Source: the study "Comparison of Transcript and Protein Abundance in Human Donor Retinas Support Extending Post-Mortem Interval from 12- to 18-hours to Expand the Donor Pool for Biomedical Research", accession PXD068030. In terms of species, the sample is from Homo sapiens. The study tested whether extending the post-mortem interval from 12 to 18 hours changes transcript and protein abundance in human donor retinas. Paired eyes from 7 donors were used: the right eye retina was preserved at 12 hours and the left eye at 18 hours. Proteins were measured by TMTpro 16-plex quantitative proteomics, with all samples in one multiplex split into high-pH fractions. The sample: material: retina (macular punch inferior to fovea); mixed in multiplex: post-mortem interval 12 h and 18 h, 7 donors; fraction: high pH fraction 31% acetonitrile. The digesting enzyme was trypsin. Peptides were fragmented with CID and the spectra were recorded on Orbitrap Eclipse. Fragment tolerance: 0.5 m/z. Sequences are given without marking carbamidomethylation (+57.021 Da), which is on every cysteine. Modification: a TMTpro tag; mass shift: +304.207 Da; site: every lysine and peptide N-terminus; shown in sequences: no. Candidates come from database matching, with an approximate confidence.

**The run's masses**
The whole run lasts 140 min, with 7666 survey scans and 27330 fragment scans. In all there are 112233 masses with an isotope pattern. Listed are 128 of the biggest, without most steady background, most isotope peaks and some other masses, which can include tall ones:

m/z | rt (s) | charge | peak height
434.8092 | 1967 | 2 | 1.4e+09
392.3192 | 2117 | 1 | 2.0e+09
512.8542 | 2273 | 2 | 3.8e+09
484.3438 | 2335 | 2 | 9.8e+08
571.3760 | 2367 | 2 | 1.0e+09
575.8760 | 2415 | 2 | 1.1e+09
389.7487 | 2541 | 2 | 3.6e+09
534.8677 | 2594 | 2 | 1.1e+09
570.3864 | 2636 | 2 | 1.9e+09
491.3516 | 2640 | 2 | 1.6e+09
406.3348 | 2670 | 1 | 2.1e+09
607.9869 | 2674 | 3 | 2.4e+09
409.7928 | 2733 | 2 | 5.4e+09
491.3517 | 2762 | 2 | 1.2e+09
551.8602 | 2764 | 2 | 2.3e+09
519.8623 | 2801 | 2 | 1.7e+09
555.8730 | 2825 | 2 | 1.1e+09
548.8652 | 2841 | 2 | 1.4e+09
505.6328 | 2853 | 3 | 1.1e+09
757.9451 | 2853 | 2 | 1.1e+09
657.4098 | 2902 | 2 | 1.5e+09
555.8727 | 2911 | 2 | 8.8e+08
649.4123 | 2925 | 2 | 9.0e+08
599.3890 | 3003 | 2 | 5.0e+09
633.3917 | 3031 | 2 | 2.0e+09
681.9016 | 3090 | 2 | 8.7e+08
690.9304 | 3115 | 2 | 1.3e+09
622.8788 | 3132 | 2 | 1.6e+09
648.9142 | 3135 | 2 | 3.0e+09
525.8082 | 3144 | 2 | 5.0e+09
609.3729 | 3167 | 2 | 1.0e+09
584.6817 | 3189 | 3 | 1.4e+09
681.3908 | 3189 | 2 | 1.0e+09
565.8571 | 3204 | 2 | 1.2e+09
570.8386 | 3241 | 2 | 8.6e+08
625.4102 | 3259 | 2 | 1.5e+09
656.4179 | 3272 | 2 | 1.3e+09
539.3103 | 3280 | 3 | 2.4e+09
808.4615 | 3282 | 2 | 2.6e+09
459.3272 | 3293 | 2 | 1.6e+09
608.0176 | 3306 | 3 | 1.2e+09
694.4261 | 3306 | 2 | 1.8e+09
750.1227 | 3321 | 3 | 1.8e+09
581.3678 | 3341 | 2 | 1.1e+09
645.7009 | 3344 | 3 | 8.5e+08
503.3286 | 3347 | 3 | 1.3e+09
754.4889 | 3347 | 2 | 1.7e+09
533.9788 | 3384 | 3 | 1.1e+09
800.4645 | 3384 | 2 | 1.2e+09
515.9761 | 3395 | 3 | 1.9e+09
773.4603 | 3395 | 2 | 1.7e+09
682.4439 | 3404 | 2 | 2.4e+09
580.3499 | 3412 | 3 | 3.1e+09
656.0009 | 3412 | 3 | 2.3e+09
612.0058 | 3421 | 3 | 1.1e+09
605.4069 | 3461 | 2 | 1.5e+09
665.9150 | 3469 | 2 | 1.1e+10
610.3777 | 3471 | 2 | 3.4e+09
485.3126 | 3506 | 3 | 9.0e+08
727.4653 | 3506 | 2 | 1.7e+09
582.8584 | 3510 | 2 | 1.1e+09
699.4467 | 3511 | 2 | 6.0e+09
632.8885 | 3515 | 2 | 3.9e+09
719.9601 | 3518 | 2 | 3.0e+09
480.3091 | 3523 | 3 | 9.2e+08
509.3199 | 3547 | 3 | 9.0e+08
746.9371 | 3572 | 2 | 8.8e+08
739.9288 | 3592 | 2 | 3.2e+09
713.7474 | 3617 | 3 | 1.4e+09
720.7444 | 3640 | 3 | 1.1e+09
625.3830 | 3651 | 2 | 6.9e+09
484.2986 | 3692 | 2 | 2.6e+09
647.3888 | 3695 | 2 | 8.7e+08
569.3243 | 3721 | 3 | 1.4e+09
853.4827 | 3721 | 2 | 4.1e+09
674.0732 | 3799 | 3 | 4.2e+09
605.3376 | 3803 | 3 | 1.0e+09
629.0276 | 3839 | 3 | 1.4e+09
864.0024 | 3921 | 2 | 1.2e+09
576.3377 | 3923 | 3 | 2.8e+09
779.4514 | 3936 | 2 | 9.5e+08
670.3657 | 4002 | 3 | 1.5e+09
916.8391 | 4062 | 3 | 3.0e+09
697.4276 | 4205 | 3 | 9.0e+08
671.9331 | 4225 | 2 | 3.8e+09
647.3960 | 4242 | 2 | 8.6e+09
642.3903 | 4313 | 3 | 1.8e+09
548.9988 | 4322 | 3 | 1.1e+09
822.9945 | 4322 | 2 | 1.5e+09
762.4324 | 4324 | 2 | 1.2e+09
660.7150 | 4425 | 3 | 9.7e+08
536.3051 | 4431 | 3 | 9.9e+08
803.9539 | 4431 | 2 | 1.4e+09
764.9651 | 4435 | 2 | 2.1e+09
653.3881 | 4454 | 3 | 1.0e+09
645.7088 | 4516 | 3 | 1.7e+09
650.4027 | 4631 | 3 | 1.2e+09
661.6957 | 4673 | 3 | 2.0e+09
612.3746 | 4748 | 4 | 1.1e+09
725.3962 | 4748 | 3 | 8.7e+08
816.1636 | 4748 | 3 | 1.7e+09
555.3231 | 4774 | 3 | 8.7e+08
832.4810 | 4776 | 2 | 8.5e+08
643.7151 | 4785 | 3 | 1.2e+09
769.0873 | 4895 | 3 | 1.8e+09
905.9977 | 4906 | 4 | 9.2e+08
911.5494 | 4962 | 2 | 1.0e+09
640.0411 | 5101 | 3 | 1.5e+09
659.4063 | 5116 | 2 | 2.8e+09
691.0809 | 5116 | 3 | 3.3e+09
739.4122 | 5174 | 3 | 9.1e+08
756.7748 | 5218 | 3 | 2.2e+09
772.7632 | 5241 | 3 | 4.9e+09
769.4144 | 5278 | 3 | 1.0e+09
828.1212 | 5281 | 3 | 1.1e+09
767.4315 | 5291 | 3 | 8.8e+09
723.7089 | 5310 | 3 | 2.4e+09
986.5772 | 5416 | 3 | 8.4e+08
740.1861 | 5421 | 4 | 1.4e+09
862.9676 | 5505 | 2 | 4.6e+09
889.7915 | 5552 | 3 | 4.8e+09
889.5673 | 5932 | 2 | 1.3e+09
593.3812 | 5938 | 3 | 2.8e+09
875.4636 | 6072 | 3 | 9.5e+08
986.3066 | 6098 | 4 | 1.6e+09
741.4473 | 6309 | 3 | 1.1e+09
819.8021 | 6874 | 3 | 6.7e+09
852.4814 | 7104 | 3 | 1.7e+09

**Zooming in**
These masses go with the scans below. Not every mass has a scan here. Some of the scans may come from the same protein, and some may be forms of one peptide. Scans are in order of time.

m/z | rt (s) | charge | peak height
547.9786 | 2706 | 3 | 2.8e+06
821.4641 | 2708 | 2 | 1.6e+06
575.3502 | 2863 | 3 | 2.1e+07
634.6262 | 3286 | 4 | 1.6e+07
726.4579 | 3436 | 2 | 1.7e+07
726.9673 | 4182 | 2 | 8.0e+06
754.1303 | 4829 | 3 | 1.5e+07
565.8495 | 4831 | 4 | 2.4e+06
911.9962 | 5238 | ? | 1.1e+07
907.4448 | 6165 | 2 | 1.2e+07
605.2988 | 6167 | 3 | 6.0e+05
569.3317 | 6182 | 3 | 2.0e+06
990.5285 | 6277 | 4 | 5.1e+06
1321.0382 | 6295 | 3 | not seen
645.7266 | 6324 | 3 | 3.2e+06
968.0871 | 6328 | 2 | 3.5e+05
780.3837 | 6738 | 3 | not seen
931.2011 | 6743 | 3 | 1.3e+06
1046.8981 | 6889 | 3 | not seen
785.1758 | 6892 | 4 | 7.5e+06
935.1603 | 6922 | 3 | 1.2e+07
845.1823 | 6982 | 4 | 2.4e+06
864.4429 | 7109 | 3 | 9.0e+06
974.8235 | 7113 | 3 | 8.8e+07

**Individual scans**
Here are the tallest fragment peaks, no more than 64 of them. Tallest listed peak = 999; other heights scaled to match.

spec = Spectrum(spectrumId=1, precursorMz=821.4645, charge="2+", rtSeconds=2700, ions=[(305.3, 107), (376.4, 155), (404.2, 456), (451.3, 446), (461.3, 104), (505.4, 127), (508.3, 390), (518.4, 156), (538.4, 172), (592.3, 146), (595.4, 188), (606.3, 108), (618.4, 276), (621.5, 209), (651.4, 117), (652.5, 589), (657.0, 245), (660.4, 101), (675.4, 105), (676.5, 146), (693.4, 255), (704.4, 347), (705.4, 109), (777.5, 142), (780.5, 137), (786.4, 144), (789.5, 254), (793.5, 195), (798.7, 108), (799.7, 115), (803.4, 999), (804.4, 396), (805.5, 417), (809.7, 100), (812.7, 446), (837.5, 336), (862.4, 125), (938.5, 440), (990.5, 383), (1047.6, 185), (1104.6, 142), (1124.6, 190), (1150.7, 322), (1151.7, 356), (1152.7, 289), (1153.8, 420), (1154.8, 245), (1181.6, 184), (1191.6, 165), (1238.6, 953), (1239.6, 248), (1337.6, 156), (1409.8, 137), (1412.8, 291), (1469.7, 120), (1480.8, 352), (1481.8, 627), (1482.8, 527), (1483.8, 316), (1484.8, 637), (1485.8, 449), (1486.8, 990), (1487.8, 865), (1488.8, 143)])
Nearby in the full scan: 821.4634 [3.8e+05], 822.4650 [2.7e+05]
Fragment assignments: 451.3 [y1+], 538.4 [y2+], 595.4 [y3+], 652.5 [y4+], 780.5 [y5+], 837.5 [y6+], 938.5 [y7+], 1124.6 [y8+], 1181.6 [y9+], 1238.6 [y10+], 404.2 [b1+], 461.3 [b2+], 518.4 [b3+], 704.4 [b4+], 805.5 [b5+], 862.4 [b6+], 990.5 [b7+], 1047.6 [b8+], 1104.6 [b9+], 1191.6 [b10+], 376.4 [a1+], 676.5 [a4+], 777.5 [a5+], 812.7 [precursor-H2O++], 705.4 [b4+ iso1], 1239.6 [y10+ iso1]
Hits:
#1 VGGWTGQGGSK | very strong, 99%

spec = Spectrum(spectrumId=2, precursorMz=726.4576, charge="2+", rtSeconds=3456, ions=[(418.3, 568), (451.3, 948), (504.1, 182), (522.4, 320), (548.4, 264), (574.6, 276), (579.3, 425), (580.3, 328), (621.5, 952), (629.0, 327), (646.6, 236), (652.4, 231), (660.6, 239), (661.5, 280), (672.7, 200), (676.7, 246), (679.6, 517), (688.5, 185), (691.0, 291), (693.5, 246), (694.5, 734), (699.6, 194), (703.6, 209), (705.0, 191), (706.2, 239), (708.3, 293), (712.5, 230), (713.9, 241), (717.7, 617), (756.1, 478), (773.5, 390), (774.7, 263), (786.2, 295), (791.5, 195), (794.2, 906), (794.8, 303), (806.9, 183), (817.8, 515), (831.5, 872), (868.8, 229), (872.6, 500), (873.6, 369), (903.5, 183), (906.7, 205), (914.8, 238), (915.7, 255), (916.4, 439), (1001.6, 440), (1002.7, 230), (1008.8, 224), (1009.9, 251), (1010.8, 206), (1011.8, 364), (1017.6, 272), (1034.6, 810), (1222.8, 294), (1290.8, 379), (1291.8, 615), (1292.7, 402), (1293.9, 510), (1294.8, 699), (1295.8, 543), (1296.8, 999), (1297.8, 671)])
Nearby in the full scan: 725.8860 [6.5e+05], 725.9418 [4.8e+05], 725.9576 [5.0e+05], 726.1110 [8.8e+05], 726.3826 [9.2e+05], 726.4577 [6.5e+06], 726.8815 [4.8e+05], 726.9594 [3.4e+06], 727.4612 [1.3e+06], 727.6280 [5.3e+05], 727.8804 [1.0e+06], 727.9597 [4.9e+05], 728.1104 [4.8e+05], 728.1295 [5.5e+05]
Fragment assignments: 451.3 [y1+], 906.7 [y5+], 1034.6 [y6+], 418.3 [b1+], 660.6 [b3+], 773.5 [b4+], 872.6 [b5+], 1001.6 [b6+], 661.5 [y3-H2O+], 717.7 [precursor-H2O++], 1002.7 [b6+ iso1]
Hits:
#1 LQNLVEK | weak, 60%
#2 INNILEK | very weak, 35%

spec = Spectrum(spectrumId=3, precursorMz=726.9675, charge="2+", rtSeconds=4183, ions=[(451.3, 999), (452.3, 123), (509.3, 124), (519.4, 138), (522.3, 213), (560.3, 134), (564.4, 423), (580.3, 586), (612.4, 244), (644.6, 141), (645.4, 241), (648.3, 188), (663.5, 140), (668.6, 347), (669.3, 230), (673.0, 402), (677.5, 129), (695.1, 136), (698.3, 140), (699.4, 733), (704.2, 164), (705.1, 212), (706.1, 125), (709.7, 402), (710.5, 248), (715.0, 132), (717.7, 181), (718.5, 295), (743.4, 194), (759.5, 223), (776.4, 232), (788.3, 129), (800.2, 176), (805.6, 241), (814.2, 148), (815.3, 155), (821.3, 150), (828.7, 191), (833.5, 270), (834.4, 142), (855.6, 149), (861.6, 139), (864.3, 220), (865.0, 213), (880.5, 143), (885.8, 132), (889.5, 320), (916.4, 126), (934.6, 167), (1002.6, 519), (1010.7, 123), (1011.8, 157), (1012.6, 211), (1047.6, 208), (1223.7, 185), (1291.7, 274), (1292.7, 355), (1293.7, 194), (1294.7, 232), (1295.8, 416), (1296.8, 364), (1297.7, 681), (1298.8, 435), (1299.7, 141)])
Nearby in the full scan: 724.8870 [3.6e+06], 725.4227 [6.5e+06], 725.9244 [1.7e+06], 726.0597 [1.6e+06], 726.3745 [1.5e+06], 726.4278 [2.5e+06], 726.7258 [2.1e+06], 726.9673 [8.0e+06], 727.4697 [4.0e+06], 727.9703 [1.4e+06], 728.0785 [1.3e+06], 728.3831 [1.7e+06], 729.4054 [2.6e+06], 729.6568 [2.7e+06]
Fragment assignments: 451.3 [y1+], 564.4 [y2+], 677.5 [y3+], 805.6 [y4+], 934.6 [y5+], 1047.6 [y6+], 519.4 [b2+], 648.3 [b3+], 776.4 [b4+], 889.5 [b5+], 1002.6 [b6+], 452.3 [y1+ iso1]
Hits:
#1 TLEQLLK | very strong, 99%

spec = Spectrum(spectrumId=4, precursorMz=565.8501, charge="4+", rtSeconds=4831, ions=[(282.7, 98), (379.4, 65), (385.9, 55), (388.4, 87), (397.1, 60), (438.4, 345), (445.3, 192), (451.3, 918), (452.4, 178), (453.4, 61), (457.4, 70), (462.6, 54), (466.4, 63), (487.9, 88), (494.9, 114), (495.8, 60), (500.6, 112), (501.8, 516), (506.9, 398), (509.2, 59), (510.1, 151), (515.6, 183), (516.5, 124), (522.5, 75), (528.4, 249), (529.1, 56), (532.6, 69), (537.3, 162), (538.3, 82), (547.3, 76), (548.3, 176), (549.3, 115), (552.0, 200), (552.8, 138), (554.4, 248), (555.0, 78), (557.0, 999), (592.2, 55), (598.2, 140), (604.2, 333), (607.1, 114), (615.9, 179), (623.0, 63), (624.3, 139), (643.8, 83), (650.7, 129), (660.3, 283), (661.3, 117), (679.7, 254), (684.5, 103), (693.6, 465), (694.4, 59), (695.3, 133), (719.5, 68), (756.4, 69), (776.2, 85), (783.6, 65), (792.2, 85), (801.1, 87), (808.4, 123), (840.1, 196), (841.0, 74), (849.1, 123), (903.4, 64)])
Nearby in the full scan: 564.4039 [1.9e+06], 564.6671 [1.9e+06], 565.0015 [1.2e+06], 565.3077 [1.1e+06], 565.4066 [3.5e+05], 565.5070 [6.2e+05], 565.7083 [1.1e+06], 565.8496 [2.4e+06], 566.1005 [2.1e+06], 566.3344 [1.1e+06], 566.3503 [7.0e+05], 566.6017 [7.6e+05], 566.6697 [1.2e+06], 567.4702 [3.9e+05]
Fragment assignments: 451.3 [y1+], 282.7 [y2++], 438.4 [y5++], 487.9 [y6++], 552.0 [y7++], 615.9 [y8++], 801.1 [y12++], 660.3 [b3+], 643.8 [b9++], 693.6 [b10++], 506.9 [b7-H2O++], 684.5 [b10-H2O++], 783.6 [b12-H2O++], 840.1 [b13-H2O++], 452.4 [y1+ iso1], 661.3 [b3+ iso1]
Hits:
#1 IEIPSSVQQVPTIIK | very strong, 99%

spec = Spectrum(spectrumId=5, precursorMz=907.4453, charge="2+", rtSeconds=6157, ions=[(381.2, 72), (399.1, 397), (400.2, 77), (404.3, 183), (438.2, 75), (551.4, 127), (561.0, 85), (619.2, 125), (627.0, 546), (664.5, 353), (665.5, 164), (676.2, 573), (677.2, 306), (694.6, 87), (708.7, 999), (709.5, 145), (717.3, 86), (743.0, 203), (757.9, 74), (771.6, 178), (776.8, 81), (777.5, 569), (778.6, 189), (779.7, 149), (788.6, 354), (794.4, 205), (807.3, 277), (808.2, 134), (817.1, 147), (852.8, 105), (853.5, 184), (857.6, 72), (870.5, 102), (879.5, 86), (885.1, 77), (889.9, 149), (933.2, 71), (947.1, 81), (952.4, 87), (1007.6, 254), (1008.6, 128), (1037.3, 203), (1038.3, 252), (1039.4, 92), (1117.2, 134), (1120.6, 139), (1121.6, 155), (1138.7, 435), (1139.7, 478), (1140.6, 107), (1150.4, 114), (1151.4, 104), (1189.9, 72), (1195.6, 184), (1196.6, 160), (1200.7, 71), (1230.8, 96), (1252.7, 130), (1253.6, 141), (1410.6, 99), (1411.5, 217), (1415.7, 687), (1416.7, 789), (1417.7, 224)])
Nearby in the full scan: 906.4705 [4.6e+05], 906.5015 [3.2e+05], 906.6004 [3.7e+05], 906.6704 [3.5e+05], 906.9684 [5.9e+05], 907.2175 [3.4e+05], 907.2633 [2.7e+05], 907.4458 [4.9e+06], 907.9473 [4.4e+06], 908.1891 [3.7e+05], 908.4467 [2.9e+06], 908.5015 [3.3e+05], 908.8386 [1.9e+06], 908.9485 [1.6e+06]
Fragment assignments: 399.1 [y3+], 619.2 [y5+], 676.2 [y6+], 807.3 [y7+], 1037.3 [y9+], 1150.4 [y10+], 1410.6 [y12+], 404.3 [b1+], 551.4 [b2+], 664.5 [b3+], 777.5 [b4+], 1007.6 [b6+], 1138.7 [b7+], 1195.6 [b8+], 1252.7 [b9+], 1415.7 [b10+], 381.2 [y3-H2O+], 1120.6 [b7-H2O+], 400.2 [y3+ iso1], 665.5 [b3+ iso1], 677.2 [y6+ iso1], 778.6 [b4+ iso1], 808.2 [y7+ iso1], 1008.6 [b6+ iso1], 1151.4 [y10+ iso1], 1196.6 [b8+ iso1]
Hits:
#1 VFIIETMGGYCGY | very strong, 99%

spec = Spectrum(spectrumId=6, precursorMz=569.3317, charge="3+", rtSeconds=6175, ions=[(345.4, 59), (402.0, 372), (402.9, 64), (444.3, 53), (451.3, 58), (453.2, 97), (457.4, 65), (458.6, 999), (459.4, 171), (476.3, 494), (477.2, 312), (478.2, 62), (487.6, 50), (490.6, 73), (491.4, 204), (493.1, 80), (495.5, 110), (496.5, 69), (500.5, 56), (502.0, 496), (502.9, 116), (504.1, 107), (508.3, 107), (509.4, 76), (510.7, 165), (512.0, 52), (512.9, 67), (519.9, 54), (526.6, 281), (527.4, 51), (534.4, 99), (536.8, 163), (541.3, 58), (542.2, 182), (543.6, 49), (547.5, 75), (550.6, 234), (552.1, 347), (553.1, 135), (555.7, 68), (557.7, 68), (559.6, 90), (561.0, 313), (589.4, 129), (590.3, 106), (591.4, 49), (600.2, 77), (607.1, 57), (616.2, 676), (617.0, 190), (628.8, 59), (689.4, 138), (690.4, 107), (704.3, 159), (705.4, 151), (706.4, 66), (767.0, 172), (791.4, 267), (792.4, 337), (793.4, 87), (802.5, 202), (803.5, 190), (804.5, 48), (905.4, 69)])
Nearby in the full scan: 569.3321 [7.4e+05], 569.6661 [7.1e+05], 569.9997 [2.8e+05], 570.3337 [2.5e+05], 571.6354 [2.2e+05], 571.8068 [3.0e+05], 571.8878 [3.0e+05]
Fragment assignments: 476.3 [y4+], 589.4 [y5+], 704.3 [y6+], 791.4 [y7+], 689.4 [b4+], 802.5 [b5+], 458.6 [b6++], 502.0 [b7++], 559.6 [b8++], 616.2 [b9++]
Hits:
#1 IAEALLSDLPGFR | very strong, 99%

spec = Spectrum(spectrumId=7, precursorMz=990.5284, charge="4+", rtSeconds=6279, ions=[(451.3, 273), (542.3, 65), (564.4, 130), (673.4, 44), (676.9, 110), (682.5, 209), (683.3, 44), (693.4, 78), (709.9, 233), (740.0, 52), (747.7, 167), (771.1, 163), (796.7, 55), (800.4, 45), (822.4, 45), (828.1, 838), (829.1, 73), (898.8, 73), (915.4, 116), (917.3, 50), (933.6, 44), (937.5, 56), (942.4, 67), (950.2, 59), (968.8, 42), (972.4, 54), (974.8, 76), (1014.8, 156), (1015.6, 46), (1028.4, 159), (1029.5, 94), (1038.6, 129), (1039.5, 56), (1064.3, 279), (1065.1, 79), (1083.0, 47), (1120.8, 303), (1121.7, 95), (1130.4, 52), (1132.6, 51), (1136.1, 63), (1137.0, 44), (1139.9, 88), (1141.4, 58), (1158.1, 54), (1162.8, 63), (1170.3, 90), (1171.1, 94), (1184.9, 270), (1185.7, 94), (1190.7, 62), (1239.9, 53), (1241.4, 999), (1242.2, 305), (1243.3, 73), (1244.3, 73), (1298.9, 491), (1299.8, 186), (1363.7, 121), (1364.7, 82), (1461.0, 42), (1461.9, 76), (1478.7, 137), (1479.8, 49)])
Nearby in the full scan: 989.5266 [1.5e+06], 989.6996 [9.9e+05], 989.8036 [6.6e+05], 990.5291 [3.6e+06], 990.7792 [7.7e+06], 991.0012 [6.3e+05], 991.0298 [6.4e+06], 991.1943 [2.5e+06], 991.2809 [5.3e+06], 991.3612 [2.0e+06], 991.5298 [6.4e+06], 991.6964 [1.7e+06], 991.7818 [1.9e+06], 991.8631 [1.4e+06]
Fragment assignments: 451.3 [y1+], 564.4 [y2+], 693.4 [y3+], 822.4 [y4+], 937.5 [y5+], 1038.6 [y6+], 1363.7 [y9+], 682.5 [y9++], 1478.7 [y10+], 740.0 [y10++], 771.1 [b11++], 828.1 [b12++], 950.2 [b14++], 1014.8 [b15++], 1064.3 [b16++], 1120.8 [b17++], 1184.9 [b18++], 1241.4 [b19++], 1298.9 [b20++], 1039.5 [y6+ iso1], 1364.7 [y9+ iso1], 1479.8 [y10+ iso1]
Hits:
#1 LTRPGSSYFNLNPFEVLQIDPEVTDEEIK | very strong, 99%

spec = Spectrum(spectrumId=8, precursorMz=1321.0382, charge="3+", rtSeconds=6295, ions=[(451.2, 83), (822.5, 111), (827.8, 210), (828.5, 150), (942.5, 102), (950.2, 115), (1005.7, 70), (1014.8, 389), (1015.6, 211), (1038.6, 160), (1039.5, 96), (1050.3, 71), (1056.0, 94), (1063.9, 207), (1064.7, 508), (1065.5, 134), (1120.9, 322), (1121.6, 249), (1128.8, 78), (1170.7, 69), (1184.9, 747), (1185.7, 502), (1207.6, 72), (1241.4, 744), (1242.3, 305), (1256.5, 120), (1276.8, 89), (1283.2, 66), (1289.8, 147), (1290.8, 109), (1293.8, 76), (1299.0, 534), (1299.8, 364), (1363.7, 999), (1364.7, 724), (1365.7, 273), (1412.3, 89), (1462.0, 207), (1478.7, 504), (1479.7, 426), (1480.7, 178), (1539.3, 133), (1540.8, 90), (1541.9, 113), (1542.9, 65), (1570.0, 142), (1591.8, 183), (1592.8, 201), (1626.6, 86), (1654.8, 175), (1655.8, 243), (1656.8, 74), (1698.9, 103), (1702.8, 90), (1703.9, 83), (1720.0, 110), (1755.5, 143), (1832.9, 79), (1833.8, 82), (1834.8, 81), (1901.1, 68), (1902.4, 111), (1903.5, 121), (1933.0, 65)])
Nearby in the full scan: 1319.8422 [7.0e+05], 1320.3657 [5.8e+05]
Fragment assignments: 451.2 [y1+], 822.5 [y4+], 1038.6 [y6+], 1363.7 [y9+], 1478.7 [y10+], 1591.8 [y11+], 1720.0 [y12+], 1832.9 [y13+], 1541.9 [b11+], 1655.8 [b12+], 1014.8 [b15++], 1064.7 [b16++], 1120.9 [b17++], 1184.9 [b18++], 1241.4 [b19++], 1299.0 [b20++], 1412.3 [b22++], 1462.0 [b23++], 1570.0 [b25++], 1698.9 [b27++], 1755.5 [b28++], 1702.8 [y12-NH3+], 1039.5 [y6+ iso1], 1364.7 [y9+ iso1], 1479.7 [y10+ iso1], 1542.9 [b11+ iso1], 1592.8 [y11+ iso1], 1656.8 [b12+ iso1], 1703.9 [y12-NH3+ iso1], 1833.8 [y13+ iso1]
Hits:
#1 LTRPGSSYFN[Deamidated]LNPFEVLQIDPEVTDEEIK as its M+1 isotope | weak, 45%
#2 LTRPGSSYFNLN[Deamidated]PFEVLQIDPEVTDEEIK as its M+1 isotope | weak, 40%

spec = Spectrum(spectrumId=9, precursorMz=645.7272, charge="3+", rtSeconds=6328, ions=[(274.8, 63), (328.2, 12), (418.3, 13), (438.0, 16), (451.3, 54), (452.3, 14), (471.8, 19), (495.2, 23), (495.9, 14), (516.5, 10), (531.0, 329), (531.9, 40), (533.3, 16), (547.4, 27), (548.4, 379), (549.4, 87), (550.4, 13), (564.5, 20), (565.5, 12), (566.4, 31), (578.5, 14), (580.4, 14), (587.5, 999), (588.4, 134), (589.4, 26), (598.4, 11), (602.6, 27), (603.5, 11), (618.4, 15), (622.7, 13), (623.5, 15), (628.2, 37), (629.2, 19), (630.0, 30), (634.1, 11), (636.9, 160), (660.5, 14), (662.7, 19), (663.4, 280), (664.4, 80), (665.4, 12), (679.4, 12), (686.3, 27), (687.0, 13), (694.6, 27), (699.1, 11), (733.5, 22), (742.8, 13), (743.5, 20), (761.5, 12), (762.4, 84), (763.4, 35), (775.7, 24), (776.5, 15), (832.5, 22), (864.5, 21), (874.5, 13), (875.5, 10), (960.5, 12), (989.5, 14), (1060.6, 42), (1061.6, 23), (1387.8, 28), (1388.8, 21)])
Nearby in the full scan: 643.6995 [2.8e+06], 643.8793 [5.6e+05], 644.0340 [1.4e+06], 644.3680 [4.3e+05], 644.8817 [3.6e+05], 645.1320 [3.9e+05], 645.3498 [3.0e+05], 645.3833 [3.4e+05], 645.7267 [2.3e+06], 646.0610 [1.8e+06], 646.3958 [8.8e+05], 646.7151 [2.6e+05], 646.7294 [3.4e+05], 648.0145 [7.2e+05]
Fragment assignments: 451.3 [y1+], 548.4 [y2+], 274.8 [y2++], 663.4 [y3+], 762.4 [y4+], 989.5 [b6+], 495.2 [b6++], 1060.6 [b7+], 531.0 [b7++], 587.5 [b8++], 636.9 [b9++], 1387.8 [b10+], 733.5 [a4+], 452.3 [y1+ iso1], 549.4 [y2+ iso1], 664.4 [y3+ iso1], 763.4 [y4+ iso1], 1388.8 [b10+ iso1]
Hits:
#1 ILETLDALVDPK | very strong, 99%

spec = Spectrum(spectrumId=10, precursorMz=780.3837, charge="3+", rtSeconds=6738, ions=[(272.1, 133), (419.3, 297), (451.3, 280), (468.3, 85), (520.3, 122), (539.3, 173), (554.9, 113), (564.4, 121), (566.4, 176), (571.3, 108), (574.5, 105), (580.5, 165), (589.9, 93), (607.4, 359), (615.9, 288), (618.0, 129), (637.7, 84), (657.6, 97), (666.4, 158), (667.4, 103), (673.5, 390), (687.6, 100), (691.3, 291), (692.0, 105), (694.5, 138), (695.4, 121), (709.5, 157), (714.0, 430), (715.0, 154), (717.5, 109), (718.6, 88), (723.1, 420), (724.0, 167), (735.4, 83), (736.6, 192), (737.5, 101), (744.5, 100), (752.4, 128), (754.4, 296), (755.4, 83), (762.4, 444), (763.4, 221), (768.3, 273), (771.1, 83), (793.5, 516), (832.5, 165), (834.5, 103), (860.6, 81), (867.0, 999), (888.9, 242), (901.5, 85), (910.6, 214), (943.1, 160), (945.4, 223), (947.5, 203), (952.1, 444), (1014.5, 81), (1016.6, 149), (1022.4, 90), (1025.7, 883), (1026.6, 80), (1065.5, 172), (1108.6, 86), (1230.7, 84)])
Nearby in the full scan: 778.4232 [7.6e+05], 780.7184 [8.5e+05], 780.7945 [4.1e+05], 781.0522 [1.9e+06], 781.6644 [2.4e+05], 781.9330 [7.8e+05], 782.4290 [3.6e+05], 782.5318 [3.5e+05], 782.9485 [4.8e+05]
Fragment assignments: 272.1 [y2+], 419.3 [y3+], 520.3 [y4+], 607.4 [y5+], 754.4 [y6+], 1014.5 [y8+], 834.5 [b5+], 947.5 [b6+], 793.5 [b11++], 867.0 [b12++], 910.6 [b13++], 574.5 [b8-H2O++], 901.5 [b13-H2O++], 952.1 [b14-H2O++], 1025.7 [b15-H2O++], 735.4 [a4+], 755.4 [y6+ iso1]
Hits:
#1 DLDDALSMCFLFSTFPR | very strong, 99%

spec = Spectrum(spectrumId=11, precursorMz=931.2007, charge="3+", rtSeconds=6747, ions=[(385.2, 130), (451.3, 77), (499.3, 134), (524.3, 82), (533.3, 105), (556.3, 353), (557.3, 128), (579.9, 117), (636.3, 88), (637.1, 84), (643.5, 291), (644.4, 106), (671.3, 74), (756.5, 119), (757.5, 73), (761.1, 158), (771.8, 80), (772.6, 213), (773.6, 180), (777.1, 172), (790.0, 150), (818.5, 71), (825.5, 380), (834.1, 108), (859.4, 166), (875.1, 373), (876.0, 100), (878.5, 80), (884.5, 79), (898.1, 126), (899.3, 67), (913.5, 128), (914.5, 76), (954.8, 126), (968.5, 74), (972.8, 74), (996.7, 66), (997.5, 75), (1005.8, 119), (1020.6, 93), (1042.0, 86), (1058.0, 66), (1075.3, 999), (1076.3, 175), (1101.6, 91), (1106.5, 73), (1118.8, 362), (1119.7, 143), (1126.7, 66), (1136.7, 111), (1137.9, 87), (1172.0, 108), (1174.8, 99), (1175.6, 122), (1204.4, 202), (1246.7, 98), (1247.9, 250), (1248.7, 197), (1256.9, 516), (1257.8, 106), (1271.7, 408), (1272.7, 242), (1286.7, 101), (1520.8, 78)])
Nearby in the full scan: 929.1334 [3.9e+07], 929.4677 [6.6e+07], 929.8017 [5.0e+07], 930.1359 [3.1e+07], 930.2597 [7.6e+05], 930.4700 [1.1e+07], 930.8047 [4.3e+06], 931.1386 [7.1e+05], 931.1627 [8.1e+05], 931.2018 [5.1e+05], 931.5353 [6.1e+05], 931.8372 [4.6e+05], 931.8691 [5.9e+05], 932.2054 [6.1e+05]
Fragment assignments: 385.2 [y3+], 499.3 [y4+], 556.3 [y5+], 643.5 [y6+], 756.5 [y7+], 884.5 [y8+], 997.5 [y9+], 1126.7 [y10+], 1520.8 [y14+], 761.1 [y14++], 533.3 [b2+], 859.4 [b6+], 1101.6 [b8+], 579.9 [b9++], 1271.7 [b10+], 777.1 [b13++], 898.1 [b15++], 954.8 [b16++], 1075.3 [b18++], 1118.8 [b19++], 1204.4 [b21++], 557.3 [y5+ iso1], 644.4 [y6+ iso1], 757.5 [y7+ iso1], 1272.7 [b10+ iso1]
Hits:
#1 EVPTGALEGLPALLELQLSGNPLR | very strong, 99%

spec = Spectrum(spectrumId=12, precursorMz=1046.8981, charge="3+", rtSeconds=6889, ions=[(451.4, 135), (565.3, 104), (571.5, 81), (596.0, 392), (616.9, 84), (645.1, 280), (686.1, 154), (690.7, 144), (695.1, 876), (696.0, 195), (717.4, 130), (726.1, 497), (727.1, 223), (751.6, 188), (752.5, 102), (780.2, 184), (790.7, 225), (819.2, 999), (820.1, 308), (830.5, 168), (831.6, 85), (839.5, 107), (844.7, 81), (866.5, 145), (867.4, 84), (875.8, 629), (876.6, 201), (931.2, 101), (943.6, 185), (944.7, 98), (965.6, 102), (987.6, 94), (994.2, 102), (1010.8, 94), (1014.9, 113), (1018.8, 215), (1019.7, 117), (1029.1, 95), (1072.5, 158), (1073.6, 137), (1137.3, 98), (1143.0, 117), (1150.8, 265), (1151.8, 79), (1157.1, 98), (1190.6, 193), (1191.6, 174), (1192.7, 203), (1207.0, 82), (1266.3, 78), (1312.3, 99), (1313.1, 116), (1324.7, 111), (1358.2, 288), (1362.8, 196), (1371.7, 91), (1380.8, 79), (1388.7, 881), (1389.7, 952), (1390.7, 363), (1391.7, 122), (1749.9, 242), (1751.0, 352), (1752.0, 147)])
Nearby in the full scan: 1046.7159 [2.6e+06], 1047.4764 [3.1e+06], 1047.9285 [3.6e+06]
Fragment assignments: 451.4 [y1+], 565.3 [y2+], 866.5 [y4+], 965.6 [y5+], 1190.6 [y7+], 596.0 [y7++], 1388.7 [y9+], 695.1 [y9++], 780.2 [y11++], 844.7 [y12++], 717.4 [b4+], 830.5 [b5+], 943.6 [b6+], 1072.5 [b7+], 726.1 [b10++], 790.7 [b11++], 819.2 [b12++], 1749.9 [b13+], 875.8 [b13++], 1371.7 [y9-NH3+], 751.6 [y3+ or y10++], 831.6 [b5+ iso1], 867.4 [y4+ iso1], 944.7 [b6+ iso1], 1191.6 [y7+ iso1], 1389.7 [y9+ iso1]
Hits:
#1 GEILLLECFAEGLPTPQVDWNK as its M+1 isotope | moderate, 75%
#2 GEILLLECFAEGLPTPQ[Deamidated]VDWNK | very weak, 10%

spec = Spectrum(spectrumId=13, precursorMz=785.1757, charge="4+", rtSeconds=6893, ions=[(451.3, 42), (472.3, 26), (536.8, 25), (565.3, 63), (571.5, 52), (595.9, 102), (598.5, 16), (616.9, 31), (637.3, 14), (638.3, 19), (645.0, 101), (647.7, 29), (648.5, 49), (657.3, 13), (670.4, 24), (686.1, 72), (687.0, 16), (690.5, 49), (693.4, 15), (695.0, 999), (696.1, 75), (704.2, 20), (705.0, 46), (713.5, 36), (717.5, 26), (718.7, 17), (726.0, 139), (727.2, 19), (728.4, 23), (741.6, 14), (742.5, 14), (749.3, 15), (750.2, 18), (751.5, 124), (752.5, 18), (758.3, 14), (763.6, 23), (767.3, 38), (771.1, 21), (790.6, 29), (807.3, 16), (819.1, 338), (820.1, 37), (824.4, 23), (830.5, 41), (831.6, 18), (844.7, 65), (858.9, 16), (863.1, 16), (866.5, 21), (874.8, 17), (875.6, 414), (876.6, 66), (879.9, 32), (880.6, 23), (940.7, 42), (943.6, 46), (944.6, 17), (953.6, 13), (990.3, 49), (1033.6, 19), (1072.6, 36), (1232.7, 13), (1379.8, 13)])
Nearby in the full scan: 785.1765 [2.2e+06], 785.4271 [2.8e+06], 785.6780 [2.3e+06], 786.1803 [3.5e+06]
Fragment assignments: 451.3 [y1+], 565.3 [y2+], 866.5 [y4+], 595.9 [y7++], 695.0 [y9++], 844.7 [y12++], 879.9 [y13++], 717.5 [b4+], 830.5 [b5+], 943.6 [b6+], 1072.6 [b7+], 726.0 [b10++], 790.6 [b11++], 819.1 [b12++], 875.6 [b13++], 751.5 [y3+ or y10++], 831.6 [b5+ iso1], 944.6 [b6+ iso1]
Hits:
#1 GEILLLECFAEGLPTPQVDWNK | very strong, 99%

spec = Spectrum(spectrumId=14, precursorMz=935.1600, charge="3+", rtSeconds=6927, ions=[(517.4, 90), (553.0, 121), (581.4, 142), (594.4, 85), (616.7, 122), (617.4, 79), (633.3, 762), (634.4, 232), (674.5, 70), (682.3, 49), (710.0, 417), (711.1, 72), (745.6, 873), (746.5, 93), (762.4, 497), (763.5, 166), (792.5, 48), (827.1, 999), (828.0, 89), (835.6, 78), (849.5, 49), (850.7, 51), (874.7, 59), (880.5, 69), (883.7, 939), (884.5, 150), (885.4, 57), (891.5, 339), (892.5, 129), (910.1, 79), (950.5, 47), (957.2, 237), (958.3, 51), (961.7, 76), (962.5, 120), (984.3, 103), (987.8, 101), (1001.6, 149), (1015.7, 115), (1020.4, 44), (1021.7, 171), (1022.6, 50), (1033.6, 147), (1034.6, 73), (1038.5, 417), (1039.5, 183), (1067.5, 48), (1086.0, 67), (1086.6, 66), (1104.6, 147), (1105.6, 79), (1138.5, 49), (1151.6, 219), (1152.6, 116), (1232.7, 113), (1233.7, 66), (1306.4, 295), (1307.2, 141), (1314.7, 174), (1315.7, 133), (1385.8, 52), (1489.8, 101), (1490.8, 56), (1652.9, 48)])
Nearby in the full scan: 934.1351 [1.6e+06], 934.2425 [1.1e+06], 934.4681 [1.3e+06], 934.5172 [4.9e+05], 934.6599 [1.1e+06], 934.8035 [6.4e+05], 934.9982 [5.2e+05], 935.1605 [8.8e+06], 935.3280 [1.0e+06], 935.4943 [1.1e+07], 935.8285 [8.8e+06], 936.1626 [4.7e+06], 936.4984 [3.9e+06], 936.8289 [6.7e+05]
Fragment assignments: 633.3 [y5+], 762.4 [y6+], 891.5 [y7+], 1038.5 [y8+], 1151.6 [y9+], 1314.7 [y10+], 1385.8 [y11+], 850.7 [y15++], 792.5 [b5+], 849.5 [b6+], 962.5 [b7+], 1033.6 [b8+], 517.4 [b8++], 1104.6 [b9+], 553.0 [b9++], 581.4 [b10++], 1232.7 [b11+], 674.5 [b12++], 710.0 [b13++], 1489.8 [b14+], 745.6 [b14++], 1652.9 [b15+], 827.1 [b15++], 883.7 [b16++], 957.2 [b17++], 1021.7 [b18++], 1086.0 [b19++], 1015.7 [b8-H2O+], 1086.6 [b9-H2O+], 874.7 [b16-H2O++], 1306.4 [b23-H2O++], 634.4 [y5+ iso1], 763.5 [y6+ iso1], 892.5 [y7+ iso1], 1034.6 [b8+ iso1], 1039.5 [y8+ iso1], 1105.6 [b9+ iso1], 1152.6 [y9+ iso1], 1233.7 [b11+ iso1], 1315.7 [y10+ iso1], 1490.8 [b14+ iso1]
Hits:
#1 LATMAGLAAGADAAYIFEEPFTIR | very strong, 99%

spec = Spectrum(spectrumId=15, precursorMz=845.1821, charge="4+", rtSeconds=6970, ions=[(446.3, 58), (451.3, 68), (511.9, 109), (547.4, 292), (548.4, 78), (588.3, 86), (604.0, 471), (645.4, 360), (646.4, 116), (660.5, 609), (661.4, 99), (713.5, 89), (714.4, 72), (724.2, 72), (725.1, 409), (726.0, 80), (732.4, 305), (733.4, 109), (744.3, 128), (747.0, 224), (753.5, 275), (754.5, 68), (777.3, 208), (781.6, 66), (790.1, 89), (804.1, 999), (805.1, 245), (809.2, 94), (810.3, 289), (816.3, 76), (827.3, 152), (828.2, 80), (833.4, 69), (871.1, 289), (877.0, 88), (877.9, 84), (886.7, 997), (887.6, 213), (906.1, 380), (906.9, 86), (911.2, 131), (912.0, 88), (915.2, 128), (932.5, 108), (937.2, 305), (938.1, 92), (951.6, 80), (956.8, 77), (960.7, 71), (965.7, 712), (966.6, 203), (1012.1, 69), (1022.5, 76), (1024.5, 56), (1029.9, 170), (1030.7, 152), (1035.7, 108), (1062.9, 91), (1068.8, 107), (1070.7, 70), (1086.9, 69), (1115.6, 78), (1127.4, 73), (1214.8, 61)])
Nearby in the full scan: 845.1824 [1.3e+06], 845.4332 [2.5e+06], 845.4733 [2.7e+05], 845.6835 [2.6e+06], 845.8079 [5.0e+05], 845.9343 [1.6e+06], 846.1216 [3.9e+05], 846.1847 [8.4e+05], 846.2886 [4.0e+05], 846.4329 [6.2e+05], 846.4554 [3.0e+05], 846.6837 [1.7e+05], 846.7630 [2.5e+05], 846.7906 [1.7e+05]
Fragment assignments: 588.3 [y5+], 645.4 [y6+], 732.4 [y7+], 932.5 [y9+], 886.7 [y17++], 937.2 [y18++], 965.7 [y19++], 1029.9 [y20++], 1022.5 [b7+], 604.0 [b9++], 660.5 [b10++], 725.1 [b11++], 804.1 [b13++], 960.7 [b16++], 951.6 [b16-H2O++], 1035.7 [b18-H2O++], 1115.6 [b19-H2O++], 1214.8 [b21-H2O++], 646.4 [y6+ iso1], 733.4 [y7+ iso1]
Hits:
#1 MGVEAVMALLEGTPDTPACVVSLSGN[Deamidated]QAVR | weak, 60%
#2 MGVEAVMALLEGTPDTPACVVSLSGNQ[Deamidated]AVR | very weak, 25%

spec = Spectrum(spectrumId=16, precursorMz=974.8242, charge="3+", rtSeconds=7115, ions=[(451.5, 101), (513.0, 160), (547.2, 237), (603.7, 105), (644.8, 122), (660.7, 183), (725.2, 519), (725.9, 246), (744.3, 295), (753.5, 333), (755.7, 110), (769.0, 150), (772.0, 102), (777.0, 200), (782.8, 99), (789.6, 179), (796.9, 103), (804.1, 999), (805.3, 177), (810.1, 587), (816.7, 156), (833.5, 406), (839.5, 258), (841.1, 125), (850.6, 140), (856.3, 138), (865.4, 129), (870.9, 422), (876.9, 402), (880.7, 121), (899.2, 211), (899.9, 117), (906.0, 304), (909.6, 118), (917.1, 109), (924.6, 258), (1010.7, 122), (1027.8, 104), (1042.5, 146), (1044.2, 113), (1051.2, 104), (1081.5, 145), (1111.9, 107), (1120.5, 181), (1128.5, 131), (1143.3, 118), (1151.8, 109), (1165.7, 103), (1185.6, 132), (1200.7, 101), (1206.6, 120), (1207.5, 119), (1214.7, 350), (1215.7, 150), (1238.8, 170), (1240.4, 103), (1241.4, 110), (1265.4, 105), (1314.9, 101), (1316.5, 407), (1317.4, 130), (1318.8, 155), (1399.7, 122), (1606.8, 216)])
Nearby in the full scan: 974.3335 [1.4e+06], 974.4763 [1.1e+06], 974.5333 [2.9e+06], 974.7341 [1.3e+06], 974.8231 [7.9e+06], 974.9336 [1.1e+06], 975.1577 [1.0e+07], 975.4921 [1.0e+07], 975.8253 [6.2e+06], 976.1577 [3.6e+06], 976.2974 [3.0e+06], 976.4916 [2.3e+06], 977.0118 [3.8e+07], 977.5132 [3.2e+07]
Fragment assignments: 1316.5 [y13+], 1206.6 [b9+], 725.2 [b11++], 753.5 [b12++], 1606.8 [b13+], 804.1 [b13++], 1214.7 [b21-H2O++], 1317.4 [y13+ iso1]
Hits:
#1 MGVEAVMALLEGTPDTPACVVSLSGN | weak, 60%

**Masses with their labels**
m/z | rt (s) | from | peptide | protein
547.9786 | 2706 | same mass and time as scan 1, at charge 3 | VGGWTGQGGSK | PFKM
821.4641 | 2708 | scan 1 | VGGWTGQGGSK | PFKM
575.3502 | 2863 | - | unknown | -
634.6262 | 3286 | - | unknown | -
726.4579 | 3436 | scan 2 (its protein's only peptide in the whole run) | LQNLVEK (uncertain) | TAF4, if the peptide is right (rests on one peptide)
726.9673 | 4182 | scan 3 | TLEQLLK | DYNC2H1
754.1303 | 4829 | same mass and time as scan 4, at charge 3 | IEIPSSVQQVPTIIK | CHL1
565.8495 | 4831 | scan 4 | IEIPSSVQQVPTIIK | CHL1
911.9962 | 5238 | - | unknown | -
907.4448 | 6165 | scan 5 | VFIIETMGGYCGY | PFKM (or a close relative)
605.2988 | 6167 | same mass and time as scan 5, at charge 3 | VFIIETMGGYCGY | PFKM (or a close relative)
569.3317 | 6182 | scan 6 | IAEALLSDLPGFR | DYNC2H1
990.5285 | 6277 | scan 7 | LTRPGSSYFNLNPFEVLQIDPEVTDEEIK | DNAJC8
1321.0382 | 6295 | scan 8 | LTRPGSSYFN[Deamidated]LNPFEVLQIDPEVTDEEIK as its M+1 isotope (uncertain) | DNAJC8
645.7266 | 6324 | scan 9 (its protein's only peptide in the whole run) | ILETLDALVDPK | MRS2 (rests on one peptide)
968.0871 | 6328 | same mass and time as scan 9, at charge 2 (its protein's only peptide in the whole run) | ILETLDALVDPK | MRS2 (rests on one peptide)
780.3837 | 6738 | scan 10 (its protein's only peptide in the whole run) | DLDDALSMCFLFSTFPR | PES1 (rests on one peptide)
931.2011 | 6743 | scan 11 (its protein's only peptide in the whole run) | EVPTGALEGLPALLELQLSGNPLR | CHADL (rests on one peptide)
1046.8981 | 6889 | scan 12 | GEILLLECFAEGLPTPQVDWNK as its M+1 isotope (uncertain) | CHL1
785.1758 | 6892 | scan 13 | GEILLLECFAEGLPTPQVDWNK | CHL1
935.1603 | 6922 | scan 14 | LATMAGLAAGADAAYIFEEPFTIR | PFKM
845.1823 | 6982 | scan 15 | MGVEAVMALLEGTPDTPACVVSLSGN[Deamidated]QAVR (site uncertain) | PFKM
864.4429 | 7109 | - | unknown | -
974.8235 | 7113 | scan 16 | MGVEAVMALLEGTPDTPACVVSLSGN (uncertain) | PFKM, if the peptide is right

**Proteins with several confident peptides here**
- Scans 1, 5, 14 and 15: 4 peptides of ATP-dependent 6-phosphofructokinase, muscle type (PFKM, P08237). These scans cover residues 316-345, 456-466 and 567-603 of its 780 residues. 1 of the peptides could also come from a close relative. Scan 16 may belong here too.
- Scans 3 and 6: 2 peptides of Cytoplasmic dynein 2 heavy chain 1 (DYNC2H1, Q8NCM8). These scans cover residues 502-514 and 1510-1516 of its 4307 residues.
- Scans 4, 12 and 13: 2 peptides of Neural cell adhesion molecule L1-like protein (CHL1, O00533). These scans cover residues 25-39 and 255-276 of its 1208 residues.